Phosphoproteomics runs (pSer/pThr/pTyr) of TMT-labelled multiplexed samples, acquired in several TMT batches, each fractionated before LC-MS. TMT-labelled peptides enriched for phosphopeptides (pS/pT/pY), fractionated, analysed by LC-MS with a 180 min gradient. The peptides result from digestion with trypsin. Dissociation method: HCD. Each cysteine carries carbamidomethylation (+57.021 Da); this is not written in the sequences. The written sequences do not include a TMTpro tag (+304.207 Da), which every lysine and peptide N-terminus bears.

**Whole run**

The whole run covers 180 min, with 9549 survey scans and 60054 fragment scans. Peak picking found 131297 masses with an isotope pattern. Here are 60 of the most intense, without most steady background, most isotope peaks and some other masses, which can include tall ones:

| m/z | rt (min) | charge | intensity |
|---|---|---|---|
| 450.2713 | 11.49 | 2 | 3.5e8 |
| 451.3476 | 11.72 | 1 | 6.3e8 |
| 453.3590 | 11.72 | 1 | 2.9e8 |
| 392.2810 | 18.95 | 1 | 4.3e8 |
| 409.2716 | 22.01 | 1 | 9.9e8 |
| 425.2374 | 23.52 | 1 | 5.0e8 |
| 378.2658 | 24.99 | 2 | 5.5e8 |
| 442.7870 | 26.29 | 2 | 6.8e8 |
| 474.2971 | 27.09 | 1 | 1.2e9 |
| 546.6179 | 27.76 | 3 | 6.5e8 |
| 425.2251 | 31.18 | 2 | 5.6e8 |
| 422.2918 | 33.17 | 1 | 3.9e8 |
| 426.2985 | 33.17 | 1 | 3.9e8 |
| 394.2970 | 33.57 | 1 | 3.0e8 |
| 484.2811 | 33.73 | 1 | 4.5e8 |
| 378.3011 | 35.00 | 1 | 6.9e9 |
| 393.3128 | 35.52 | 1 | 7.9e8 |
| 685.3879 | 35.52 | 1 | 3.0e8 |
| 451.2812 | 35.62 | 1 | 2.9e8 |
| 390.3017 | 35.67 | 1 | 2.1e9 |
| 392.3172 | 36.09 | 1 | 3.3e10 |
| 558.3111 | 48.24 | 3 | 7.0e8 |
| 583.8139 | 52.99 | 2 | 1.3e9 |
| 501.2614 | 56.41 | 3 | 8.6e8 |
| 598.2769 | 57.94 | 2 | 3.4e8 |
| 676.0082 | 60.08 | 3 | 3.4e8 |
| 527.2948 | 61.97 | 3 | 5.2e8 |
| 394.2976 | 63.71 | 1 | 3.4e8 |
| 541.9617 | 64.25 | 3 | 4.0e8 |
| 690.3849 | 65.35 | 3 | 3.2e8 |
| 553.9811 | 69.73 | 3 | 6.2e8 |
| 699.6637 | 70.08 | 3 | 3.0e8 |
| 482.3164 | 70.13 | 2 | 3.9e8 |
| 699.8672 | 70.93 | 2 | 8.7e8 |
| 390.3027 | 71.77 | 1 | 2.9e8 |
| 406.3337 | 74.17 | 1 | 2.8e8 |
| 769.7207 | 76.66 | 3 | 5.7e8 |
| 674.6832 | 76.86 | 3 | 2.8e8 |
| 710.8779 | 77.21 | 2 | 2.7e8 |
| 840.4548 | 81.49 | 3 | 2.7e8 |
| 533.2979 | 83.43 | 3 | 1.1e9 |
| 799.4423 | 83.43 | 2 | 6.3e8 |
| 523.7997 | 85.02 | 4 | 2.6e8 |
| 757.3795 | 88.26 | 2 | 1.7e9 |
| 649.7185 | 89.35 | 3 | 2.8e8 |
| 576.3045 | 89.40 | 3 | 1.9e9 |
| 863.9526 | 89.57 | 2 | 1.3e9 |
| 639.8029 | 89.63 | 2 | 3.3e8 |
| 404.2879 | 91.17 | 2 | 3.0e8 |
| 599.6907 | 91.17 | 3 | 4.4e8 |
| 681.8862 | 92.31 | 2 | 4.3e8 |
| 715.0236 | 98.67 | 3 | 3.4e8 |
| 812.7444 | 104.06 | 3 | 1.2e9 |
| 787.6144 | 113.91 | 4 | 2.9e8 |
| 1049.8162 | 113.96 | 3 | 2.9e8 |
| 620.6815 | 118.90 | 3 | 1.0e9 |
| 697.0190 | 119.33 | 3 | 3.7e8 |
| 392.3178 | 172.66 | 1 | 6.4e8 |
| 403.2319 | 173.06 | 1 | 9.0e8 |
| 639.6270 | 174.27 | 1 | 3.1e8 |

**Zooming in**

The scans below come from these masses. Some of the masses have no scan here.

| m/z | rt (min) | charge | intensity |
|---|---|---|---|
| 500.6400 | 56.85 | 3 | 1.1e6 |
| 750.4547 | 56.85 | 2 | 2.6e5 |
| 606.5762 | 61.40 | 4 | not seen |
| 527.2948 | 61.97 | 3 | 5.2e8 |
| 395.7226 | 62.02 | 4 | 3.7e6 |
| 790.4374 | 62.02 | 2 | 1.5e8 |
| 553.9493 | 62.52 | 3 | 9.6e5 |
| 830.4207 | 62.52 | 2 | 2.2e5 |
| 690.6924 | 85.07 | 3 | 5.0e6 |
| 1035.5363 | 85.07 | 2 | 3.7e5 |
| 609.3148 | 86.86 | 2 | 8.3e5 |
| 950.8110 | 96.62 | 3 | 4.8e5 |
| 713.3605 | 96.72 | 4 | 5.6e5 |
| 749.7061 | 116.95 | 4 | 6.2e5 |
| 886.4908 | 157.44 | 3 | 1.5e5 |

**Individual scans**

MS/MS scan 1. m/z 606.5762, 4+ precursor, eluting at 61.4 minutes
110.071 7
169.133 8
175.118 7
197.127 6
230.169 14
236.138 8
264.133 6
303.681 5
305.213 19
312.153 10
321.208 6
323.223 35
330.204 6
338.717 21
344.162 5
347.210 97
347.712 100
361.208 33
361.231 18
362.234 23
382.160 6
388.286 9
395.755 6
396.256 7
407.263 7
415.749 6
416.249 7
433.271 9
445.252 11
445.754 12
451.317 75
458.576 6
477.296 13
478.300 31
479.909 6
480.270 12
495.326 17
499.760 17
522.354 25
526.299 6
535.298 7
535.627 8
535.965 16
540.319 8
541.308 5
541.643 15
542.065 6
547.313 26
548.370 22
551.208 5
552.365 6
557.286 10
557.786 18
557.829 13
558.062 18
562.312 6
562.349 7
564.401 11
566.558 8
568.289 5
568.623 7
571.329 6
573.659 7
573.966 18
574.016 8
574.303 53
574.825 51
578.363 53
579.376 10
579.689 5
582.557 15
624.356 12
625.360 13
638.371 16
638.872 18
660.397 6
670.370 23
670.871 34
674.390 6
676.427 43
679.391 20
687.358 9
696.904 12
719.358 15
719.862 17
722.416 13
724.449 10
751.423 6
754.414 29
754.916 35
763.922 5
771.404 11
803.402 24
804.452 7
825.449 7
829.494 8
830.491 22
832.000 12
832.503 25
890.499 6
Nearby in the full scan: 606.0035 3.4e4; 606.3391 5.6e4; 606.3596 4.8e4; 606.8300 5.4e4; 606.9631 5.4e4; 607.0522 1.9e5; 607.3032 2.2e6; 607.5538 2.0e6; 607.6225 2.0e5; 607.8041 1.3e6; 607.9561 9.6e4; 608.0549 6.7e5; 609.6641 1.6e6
Sequences that fit:
#1 QNLSGSKS[Phospho]PCPQK (possible)
#2 QNLSGS[Phospho]KSPCPQK (unlikely)
#3 QNLS[Phospho]GSKSPCPQK (unlikely)
Labelled peaks (top candidate): 451.317 (y1), 676.427 (y3), 547.313 (b2), 338.717 (y3 2+), 305.213 (tag ion), 696.904 (b8-H3PO4 2+), 579.376 (y2), 433.271 (b1), 562.349 (y2-NH3), 804.452 (b5), 825.449 (b10-H3PO4 2+), 330.204 (y3-NH3 2+), 660.397 (b3)

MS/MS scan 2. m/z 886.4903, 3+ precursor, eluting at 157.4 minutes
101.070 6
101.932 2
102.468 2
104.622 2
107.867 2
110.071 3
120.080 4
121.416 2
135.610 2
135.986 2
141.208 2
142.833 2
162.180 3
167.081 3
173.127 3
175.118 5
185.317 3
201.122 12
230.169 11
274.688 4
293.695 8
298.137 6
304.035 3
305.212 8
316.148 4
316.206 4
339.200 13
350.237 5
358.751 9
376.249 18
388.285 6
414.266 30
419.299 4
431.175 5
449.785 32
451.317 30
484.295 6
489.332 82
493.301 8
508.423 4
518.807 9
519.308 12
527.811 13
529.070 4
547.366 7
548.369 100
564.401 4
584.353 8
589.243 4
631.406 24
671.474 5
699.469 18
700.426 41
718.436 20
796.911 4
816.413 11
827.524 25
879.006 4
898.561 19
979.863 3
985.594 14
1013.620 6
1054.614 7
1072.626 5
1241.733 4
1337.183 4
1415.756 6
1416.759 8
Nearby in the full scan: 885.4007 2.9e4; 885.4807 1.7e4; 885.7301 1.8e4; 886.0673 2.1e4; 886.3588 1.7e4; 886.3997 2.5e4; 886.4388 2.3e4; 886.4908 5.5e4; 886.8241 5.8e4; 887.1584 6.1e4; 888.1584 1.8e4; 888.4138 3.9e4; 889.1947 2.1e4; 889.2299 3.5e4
Sequences that fit:
#1 AIPLQASSLDDISLLST[Phospho]PK (confident)
Labelled peaks: 548.369 (y2), 489.332 (b2), 451.317 (y1), 827.524 (b5), 631.406 (y3-H3PO4), 718.436 (y4-H3PO4), 898.561 (b6), 376.249 (b1), 699.469 (b4), 985.594 (b7), 339.200 (PLQ internal), 201.122 (SL internal), 816.413 (y4), 305.212 (tag ion), 1416.759 (b11 iso1), 1054.614 (b8-H2O), 101.070 (Q immonium), 1415.756 (b11), 298.137 (SLD-H2O internal), 431.175 (SLDD internal), 1072.626 (b8), 671.474 (a4), 274.688 (y2 2+), 316.148 (SLD internal), 316.206 (y3-H3PO4 2+), 173.127 (SL-CO internal)

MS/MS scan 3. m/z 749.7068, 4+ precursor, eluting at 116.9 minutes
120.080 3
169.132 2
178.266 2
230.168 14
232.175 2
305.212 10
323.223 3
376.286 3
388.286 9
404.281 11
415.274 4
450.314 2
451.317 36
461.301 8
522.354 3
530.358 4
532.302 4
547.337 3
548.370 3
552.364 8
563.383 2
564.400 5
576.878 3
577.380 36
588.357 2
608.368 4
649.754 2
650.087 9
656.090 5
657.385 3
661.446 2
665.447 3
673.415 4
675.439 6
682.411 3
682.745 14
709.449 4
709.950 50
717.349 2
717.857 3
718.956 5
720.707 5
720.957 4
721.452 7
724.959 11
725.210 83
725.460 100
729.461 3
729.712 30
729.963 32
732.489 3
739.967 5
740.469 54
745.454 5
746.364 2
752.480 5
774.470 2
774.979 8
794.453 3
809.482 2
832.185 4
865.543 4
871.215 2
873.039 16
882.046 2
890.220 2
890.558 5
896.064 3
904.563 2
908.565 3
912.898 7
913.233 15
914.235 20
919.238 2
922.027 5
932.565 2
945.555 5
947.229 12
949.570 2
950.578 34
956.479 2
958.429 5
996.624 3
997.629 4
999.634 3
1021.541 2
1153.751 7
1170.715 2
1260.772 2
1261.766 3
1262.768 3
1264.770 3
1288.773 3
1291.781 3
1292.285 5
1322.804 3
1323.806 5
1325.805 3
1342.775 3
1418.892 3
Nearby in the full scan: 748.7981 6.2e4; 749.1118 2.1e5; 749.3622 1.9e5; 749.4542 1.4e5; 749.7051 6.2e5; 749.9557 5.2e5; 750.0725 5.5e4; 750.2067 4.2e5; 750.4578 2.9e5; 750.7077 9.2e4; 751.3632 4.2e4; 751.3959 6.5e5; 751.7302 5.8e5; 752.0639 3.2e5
Sequences that fit:
#1 VGFLKPVS[Phospho]PKPTSLTK (confident)
Labelled peaks: 725.460 (precursor-H3PO4 4+ iso1), 725.210 (precursor-H3PO4 4+), 740.469 (y8 2+), 709.950 (b8-H3PO4 2+), 577.380 (b5 2+), 451.317 (y1), 950.578 (y6), 873.039 (y11-H3PO4 2+), 682.745 (b10 3+), 404.281 (b1), 305.212 (tag ion), 461.301 (b2), 552.364 (y2), 774.979 (y9-H3PO4 2+), 1153.751 (b5), 721.452 (b4), 675.439 (b7 2+), 922.027 (y11 2+), 752.480 (y4), 608.368 (b3), 530.358 (KP internal), 665.447 (y3), 120.080 (F immonium), 376.286 (a1), 1418.892 (b8-H3PO4), 932.565 (y6-H2O)

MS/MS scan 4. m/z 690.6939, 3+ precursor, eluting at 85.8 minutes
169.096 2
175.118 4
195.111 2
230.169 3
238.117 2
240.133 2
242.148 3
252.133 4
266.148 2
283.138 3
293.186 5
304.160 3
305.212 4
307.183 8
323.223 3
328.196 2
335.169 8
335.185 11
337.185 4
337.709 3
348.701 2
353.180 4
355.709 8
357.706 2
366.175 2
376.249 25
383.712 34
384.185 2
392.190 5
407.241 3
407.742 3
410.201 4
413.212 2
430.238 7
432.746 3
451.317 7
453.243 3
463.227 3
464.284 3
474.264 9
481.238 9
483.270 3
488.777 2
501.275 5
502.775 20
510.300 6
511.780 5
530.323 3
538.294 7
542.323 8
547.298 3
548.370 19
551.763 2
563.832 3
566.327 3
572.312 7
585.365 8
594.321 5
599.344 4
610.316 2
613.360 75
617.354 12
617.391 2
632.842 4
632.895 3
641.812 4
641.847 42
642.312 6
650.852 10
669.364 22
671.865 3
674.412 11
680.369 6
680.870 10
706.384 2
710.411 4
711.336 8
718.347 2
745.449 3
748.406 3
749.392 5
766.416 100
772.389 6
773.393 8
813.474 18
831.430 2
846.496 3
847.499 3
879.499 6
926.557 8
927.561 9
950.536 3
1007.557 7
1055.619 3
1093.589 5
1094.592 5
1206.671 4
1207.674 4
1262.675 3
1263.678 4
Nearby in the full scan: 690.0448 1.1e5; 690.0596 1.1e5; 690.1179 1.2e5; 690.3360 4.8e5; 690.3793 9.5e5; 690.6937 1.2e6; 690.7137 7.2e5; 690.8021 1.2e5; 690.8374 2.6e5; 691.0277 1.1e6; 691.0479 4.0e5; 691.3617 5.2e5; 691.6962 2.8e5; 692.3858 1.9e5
Sequences that fit:
#1 APS[Phospho]APPGTGALPPAAPTGR (confident)
Labelled peaks: 766.416 (y8), 613.360 (b4-H3PO4), 383.712 (y8 2+), 376.249 (b1), 669.364 (y7), 335.185 (y7 2+), 481.238 (PPGTGA internal), 542.323 (b3-H3PO4), 711.336 (b4), 430.238 (y4), 1007.557 (y11), 572.312 (y6), 879.499 (y9), 680.369 (y15 2+), 1094.592 (b10-H3PO4 iso1), 501.275 (y5), 1093.589 (b10-H3PO4), 749.392 (y8-NH3), 1263.678 (y14 iso1), 252.133 (PPG internal), 1207.674 (b11-H3PO4 iso1), 305.212 (tag ion), 337.185 (PPAA internal), 1206.671 (b11-H3PO4), 175.118 (y1), 353.180 (PPGT internal), 710.411 (b5-H3PO4), 410.201 (PPGTG internal), 242.148 (GAL internal), 1262.675 (y14), 950.536 (y10), 748.406 (y8-H2O), 483.270 (y5-H2O), 169.096 (AP internal), 384.185 (PGTGA internal), 240.133 (PAA internal), 195.111 (PP internal), 266.148 (APP internal), 413.212 (y4-NH3)

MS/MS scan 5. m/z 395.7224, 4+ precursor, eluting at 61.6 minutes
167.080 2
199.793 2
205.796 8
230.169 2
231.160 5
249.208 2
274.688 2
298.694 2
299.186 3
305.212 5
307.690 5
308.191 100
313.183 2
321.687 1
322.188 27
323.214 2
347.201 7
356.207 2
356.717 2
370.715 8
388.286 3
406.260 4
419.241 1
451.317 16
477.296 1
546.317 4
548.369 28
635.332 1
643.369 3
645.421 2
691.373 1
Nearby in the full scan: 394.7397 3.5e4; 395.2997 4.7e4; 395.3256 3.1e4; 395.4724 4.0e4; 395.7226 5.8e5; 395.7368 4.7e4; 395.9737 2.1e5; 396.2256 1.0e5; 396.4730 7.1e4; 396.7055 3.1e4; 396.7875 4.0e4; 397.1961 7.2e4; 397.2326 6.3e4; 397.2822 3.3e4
Sequences that fit:
#1 TAS[Phospho]PPPPPK (confident)
Labelled peaks: 548.369 (y2), 451.317 (y1), 305.212 (tag ion), 406.260 (b1), 546.317 (b3-H3PO4), 643.369 (b4-H3PO4), 323.214 (y3 2+), 645.421 (y3), 274.688 (y2 2+), 477.296 (b2)

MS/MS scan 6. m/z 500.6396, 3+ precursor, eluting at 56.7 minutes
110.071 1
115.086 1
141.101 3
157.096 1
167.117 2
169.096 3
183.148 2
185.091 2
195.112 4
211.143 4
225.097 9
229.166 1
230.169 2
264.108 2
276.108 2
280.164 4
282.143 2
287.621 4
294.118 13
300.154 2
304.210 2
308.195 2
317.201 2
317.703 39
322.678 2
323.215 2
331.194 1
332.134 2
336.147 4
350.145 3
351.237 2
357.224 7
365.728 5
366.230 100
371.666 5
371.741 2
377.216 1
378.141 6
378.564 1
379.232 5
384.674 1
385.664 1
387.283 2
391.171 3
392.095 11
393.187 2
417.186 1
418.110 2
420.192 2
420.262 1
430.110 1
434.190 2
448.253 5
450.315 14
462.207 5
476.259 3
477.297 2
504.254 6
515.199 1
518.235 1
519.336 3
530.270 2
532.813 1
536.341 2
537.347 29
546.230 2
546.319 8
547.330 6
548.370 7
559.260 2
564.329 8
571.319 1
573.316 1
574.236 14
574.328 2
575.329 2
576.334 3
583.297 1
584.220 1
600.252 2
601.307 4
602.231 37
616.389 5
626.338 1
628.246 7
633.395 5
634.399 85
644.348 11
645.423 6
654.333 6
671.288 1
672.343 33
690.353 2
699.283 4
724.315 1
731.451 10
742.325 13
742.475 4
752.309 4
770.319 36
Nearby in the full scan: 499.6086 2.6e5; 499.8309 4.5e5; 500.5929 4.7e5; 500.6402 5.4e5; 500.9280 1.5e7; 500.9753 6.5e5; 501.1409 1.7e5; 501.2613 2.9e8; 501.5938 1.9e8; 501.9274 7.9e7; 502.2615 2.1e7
Against scan 5, the neutral mass is about 79.96 Da lighter. The peaks in common include that scan's b2, y2, y3 and y3 2+.
Sequences that fit:
#1 TASPPPPPK (probable)
Labelled peaks: 564.329 (b3), 546.319 (b3-H2O), 548.370 (y2), 645.423 (y3), 742.475 (y4), 323.215 (y3 2+), 371.741 (y4 2+), 477.297 (b2)

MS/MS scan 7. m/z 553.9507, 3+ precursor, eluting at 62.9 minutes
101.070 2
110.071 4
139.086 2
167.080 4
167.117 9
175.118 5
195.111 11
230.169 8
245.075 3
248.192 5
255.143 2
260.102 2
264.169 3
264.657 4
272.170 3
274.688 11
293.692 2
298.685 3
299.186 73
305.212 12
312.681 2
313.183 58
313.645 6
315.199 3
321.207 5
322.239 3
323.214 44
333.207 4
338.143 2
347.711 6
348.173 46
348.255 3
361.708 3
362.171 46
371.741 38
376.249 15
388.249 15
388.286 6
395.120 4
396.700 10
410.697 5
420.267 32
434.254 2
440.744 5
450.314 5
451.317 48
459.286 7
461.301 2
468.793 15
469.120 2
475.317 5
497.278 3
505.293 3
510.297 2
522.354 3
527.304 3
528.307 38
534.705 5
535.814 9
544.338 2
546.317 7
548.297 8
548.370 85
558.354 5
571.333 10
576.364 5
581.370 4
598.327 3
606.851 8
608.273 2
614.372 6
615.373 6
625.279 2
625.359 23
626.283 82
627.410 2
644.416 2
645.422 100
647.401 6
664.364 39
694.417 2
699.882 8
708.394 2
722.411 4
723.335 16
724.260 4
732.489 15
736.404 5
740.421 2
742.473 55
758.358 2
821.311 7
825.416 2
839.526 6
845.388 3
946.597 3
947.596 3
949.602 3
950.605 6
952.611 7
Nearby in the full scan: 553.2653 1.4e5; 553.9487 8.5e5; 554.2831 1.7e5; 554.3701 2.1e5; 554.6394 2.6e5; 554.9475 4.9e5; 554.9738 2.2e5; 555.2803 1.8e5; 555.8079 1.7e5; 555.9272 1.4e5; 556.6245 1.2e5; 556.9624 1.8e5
Compared with scan 5, this peptide measures about 79.97 Da heavier. Recurring here: scan 5's y1, y2, y2 2+, y3 and y3 2+.
Sequences that fit:
#1 T[Phospho]AS[Phospho]PPPPPK (confident)
Labelled peaks: 645.422 (y3), 548.370 (y2), 626.283 (b3-H3PO4), 742.473 (y4), 451.317 (y1), 323.214 (y3 2+), 371.741 (y4 2+), 420.267 (y5 2+), 723.335 (b4-H3PO4), 468.793 (y6 2+), 305.212 (tag ion), 274.688 (y2 2+), 195.111 (PP internal), 167.117 (PP-CO internal), 459.286 (b2-H3PO4), 821.311 (b4), 839.526 (y5), 724.260 (b3), 627.410 (y3-H2O)

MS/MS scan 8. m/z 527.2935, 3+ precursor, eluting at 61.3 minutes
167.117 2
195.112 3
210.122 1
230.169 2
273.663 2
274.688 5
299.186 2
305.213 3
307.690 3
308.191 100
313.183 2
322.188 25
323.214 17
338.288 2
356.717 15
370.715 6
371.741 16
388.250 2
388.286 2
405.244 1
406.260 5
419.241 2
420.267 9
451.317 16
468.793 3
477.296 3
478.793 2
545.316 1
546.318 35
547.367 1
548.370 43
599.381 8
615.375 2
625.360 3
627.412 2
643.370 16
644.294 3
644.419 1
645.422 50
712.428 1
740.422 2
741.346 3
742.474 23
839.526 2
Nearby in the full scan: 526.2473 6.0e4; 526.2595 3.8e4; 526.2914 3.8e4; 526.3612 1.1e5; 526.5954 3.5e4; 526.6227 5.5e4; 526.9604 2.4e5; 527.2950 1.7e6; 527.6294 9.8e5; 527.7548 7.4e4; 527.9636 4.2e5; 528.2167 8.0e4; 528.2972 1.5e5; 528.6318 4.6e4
The same neutral mass as scan 5, in a different charge state and at about the same time. Shared peaks include scan 5's b1, b2, y1, y2, y2 2+, y3 and y3 2+.
Sequences that fit:
#1 TAS[Phospho]PPPPPK (confident)
Labelled peaks: 645.422 (y3), 548.370 (y2), 546.318 (b3-H3PO4), 742.474 (y4), 323.214 (y3 2+), 451.317 (y1), 371.741 (y4 2+), 643.370 (b4-H3PO4), 420.267 (y5 2+), 406.260 (b1), 274.688 (y2 2+), 195.112 (PP internal), 741.346 (b4), 644.294 (b3), 477.296 (b2), 468.793 (y6 2+), 305.213 (tag ion), 839.526 (y5), 167.117 (PP-CO internal), 740.422 (b5-H3PO4), 627.412 (y3-H2O)

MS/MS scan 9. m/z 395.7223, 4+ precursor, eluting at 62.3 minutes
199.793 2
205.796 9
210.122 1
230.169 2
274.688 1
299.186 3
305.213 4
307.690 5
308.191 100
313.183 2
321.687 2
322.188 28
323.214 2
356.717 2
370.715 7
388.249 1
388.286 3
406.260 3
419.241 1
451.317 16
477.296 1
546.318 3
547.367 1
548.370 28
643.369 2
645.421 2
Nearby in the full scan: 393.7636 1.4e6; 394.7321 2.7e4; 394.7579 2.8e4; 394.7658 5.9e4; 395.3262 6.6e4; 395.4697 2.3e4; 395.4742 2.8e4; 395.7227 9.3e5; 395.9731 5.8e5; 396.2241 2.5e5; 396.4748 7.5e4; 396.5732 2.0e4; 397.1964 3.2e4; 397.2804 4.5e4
Same precursor as scan 5. The peaks in common include scan 5's b1, b2, y1, y2, y2 2+, y3 and y3 2+.
Sequences that fit:
#1 TAS[Phospho]PPPPPK (confident)
Labelled peaks: 548.370 (y2), 451.317 (y1), 305.213 (tag ion), 546.318 (b3-H3PO4), 406.260 (b1), 643.369 (b4-H3PO4), 645.421 (y3), 323.214 (y3 2+), 274.688 (y2 2+), 477.296 (b2)

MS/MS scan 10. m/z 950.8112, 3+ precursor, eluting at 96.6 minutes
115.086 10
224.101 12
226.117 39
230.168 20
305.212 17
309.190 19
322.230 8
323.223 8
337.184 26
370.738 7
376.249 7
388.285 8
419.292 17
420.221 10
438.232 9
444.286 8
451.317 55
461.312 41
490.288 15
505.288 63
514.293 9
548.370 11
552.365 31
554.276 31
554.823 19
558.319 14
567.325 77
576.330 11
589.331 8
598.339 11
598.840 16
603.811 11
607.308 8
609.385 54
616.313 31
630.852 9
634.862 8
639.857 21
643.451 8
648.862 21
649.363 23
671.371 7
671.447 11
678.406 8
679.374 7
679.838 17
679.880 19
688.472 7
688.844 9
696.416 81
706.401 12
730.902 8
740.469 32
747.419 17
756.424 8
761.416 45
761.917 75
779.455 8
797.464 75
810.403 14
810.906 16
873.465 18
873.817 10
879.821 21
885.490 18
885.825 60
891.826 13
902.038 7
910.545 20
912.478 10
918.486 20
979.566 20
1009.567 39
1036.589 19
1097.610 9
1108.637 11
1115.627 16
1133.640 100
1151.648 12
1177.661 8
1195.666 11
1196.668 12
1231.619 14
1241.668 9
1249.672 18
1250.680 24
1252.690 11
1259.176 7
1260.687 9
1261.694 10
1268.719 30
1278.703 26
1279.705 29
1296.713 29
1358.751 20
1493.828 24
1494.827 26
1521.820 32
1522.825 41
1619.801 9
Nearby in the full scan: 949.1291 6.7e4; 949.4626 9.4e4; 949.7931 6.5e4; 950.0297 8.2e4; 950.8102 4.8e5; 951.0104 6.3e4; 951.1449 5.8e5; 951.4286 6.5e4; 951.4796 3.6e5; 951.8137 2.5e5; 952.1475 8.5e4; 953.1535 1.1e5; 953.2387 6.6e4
Sequences that fit:
#1 RPLS[Phospho]GPDVSTPQPGS[Phospho]LTSGTK (confident)
Labelled peaks: 1133.640 (y9-H3PO4), 696.416 (y4), 567.325 (y9-H3PO4 2+), 761.917 (b12-H3PO4 2+ iso1), 797.464 (y5), 505.288 (b7-H3PO4 2+), 451.317 (y1), 609.385 (y3), 761.416 (b12-H3PO4 2+), 1522.825 (b12-H3PO4 iso1), 461.312 (b1), 226.117 (PQ internal), 1009.567 (b7-H3PO4), 740.469 (b4-H3PO4), 1521.820 (b12-H3PO4), 552.365 (y2), 554.276 (b7 2+), 616.313 (y9 2+), 1296.713 (b10-H3PO4), 649.363 (b10-H3PO4 2+ iso1), 648.862 (b10-H3PO4 2+), 1358.751 (y11-H3PO4), 910.545 (y6), 979.566 (y7-H3PO4), 1036.589 (y8-H3PO4), 554.823 (b8-H3PO4 2+), 679.880 (y11-H3PO4 2+), 305.212 (tag ion), 598.840 (b9-H3PO4 2+ iso1), 810.906 (b12 2+ iso1), 490.288 (y7-H3PO4 2+), 810.403 (b12 2+), 1231.619 (y9), 1196.668 (b9-H3PO4 iso1), 671.447 (b3), 598.339 (b9-H3PO4 2+), 603.811 (b8 2+), 1108.637 (b8-H3PO4), 1195.666 (b9-H3PO4), 1261.694 (y10-H3PO4), 688.844 (b10-H2O 2+), 1619.801 (b12), 678.406 (y4-H2O), 643.451 (a3), 607.308 (y9-H2O 2+), 779.455 (y5-H2O), 370.738 (b4-H3PO4 2+)

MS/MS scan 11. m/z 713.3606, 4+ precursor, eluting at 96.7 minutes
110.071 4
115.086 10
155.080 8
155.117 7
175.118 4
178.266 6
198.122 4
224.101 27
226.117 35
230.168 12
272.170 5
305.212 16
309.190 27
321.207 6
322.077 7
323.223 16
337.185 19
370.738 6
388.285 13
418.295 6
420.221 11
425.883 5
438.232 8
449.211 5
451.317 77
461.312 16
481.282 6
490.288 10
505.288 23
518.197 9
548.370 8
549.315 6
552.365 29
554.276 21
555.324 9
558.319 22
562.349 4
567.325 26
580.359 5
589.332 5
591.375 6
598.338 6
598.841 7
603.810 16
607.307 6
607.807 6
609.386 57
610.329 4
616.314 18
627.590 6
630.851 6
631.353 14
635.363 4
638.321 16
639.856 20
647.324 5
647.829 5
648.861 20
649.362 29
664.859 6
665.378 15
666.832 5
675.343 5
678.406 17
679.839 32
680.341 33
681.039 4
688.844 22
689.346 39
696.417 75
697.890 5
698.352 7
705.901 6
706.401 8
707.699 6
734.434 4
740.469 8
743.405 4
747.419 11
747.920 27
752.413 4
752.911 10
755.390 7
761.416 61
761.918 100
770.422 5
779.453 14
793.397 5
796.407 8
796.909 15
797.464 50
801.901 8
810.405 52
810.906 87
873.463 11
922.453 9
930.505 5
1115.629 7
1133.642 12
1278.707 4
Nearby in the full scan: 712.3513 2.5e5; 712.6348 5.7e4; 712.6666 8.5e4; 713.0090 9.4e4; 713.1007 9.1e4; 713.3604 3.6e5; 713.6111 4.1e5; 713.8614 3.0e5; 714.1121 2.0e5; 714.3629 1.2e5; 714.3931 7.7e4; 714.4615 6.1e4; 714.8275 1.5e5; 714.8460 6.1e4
The same neutral mass as scan 10, in a different charge state and at about the same time. The peaks in common include scan 10's b8 2+, b12 2+, y1, y2, y3, y4, y5 and y9 2+.
Sequences that fit:
#1 RPLS[Phospho]GPDVSTPQPGS[Phospho]LTSGTK (probable)
Labelled peaks: 761.918 (b12-H3PO4 2+ iso1), 810.906 (b12 2+ iso1), 451.317 (y1), 696.417 (y4), 761.416 (b12-H3PO4 2+), 609.386 (y3), 810.405 (b12 2+), 797.464 (y5), 226.117 (PQ internal), 680.341 (y10 2+), 552.365 (y2), 649.362 (b10-H3PO4 2+ iso1), 567.325 (y9-H3PO4 2+), 505.288 (b7-H3PO4 2+), 688.844 (b10-H2O 2+), 554.276 (b7 2+), 648.861 (b10-H3PO4 2+), 616.314 (y9 2+), 678.406 (y4-H2O), 305.212 (tag ion), 461.312 (b1), 603.810 (b8 2+), 638.321 (b9-H2O 2+), 631.353 (y10-H3PO4 2+), 779.453 (y5-H2O), 1133.642 (y9-H3PO4), 490.288 (y7-H3PO4 2+), 155.080 (GP internal), 740.469 (b4-H3PO4), 322.077 (S[Phospho]GP internal), 598.841 (b9-H3PO4 2+ iso1), 607.807 (y9-H2O 2+ iso1), 607.307 (y9-H2O 2+), 598.338 (b9-H3PO4 2+), 591.375 (y3-H2O), 370.738 (b4-H3PO4 2+), 647.829 (b9 2+ iso1), 647.324 (b9 2+), 198.122 (PQ-CO internal)

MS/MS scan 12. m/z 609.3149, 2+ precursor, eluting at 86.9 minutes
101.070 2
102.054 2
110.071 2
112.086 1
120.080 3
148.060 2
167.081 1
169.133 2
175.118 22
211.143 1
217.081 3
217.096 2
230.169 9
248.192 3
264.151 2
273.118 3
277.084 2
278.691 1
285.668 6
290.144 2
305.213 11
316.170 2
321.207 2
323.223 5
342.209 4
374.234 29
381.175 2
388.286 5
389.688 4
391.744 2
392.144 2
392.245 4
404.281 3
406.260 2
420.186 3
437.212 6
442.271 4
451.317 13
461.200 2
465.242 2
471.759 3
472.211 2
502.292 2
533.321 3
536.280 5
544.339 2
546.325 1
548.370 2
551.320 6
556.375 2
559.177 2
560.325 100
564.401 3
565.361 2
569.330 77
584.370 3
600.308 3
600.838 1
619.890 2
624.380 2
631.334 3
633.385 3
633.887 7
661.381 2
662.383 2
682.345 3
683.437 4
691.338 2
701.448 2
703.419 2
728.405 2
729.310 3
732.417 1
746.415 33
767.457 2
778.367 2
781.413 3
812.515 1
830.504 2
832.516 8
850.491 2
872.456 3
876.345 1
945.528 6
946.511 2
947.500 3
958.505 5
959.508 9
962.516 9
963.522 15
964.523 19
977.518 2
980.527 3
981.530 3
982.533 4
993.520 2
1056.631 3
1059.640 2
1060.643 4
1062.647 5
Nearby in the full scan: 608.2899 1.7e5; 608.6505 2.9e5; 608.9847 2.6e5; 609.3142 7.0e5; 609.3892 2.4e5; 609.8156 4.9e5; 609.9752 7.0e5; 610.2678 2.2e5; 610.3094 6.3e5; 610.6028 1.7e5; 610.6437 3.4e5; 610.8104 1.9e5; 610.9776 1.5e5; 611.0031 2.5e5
Sequences that fit:
#1 S[Phospho]LPVFDR (likely)
Labelled peaks: 560.325 (precursor-H3PO4 2+), 746.415 (y6), 175.118 (y1), 305.213 (tag ion), 437.212 (y3), 945.528 (b6-H3PO4), 536.280 (y4), 683.437 (b4-H3PO4), 600.308 (precursor-H2O 2+), 584.370 (b3-H3PO4), 682.345 (b3), 420.186 (y3-NH3), 273.118 (y2-NH3), 120.080 (F immonium), 781.413 (b4), 728.405 (y6-H2O), 290.144 (y2), 472.211 (b1), 830.504 (b5-H3PO4), 112.086 (R-NH3 immonium)

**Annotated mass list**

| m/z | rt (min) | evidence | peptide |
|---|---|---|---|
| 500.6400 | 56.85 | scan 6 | TASPPPPPK |
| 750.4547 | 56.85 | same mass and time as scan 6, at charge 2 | TASPPPPPK |
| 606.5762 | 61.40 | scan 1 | QNLSGSKS[Phospho]PCPQK (site uncertain) |
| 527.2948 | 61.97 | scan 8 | TAS[Phospho]PPPPPK |
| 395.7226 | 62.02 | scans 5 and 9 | TAS[Phospho]PPPPPK |
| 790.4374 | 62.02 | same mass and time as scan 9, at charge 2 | TAS[Phospho]PPPPPK |
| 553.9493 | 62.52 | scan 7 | T[Phospho]AS[Phospho]PPPPPK |
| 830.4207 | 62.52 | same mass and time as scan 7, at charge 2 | T[Phospho]AS[Phospho]PPPPPK |
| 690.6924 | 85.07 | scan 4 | APS[Phospho]APPGTGALPPAAPTGR |
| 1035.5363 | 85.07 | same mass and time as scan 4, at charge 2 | APS[Phospho]APPGTGALPPAAPTGR |
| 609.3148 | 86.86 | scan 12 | S[Phospho]LPVFDR (uncertain) |
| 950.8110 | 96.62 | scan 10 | RPLS[Phospho]GPDVSTPQPGS[Phospho]LTSGTK |
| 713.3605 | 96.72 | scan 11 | RPLS[Phospho]GPDVSTPQPGS[Phospho]LTSGTK |
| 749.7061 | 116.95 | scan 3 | VGFLKPVS[Phospho]PKPTSLTK |
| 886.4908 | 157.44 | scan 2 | AIPLQASSLDDISLLST[Phospho]PK |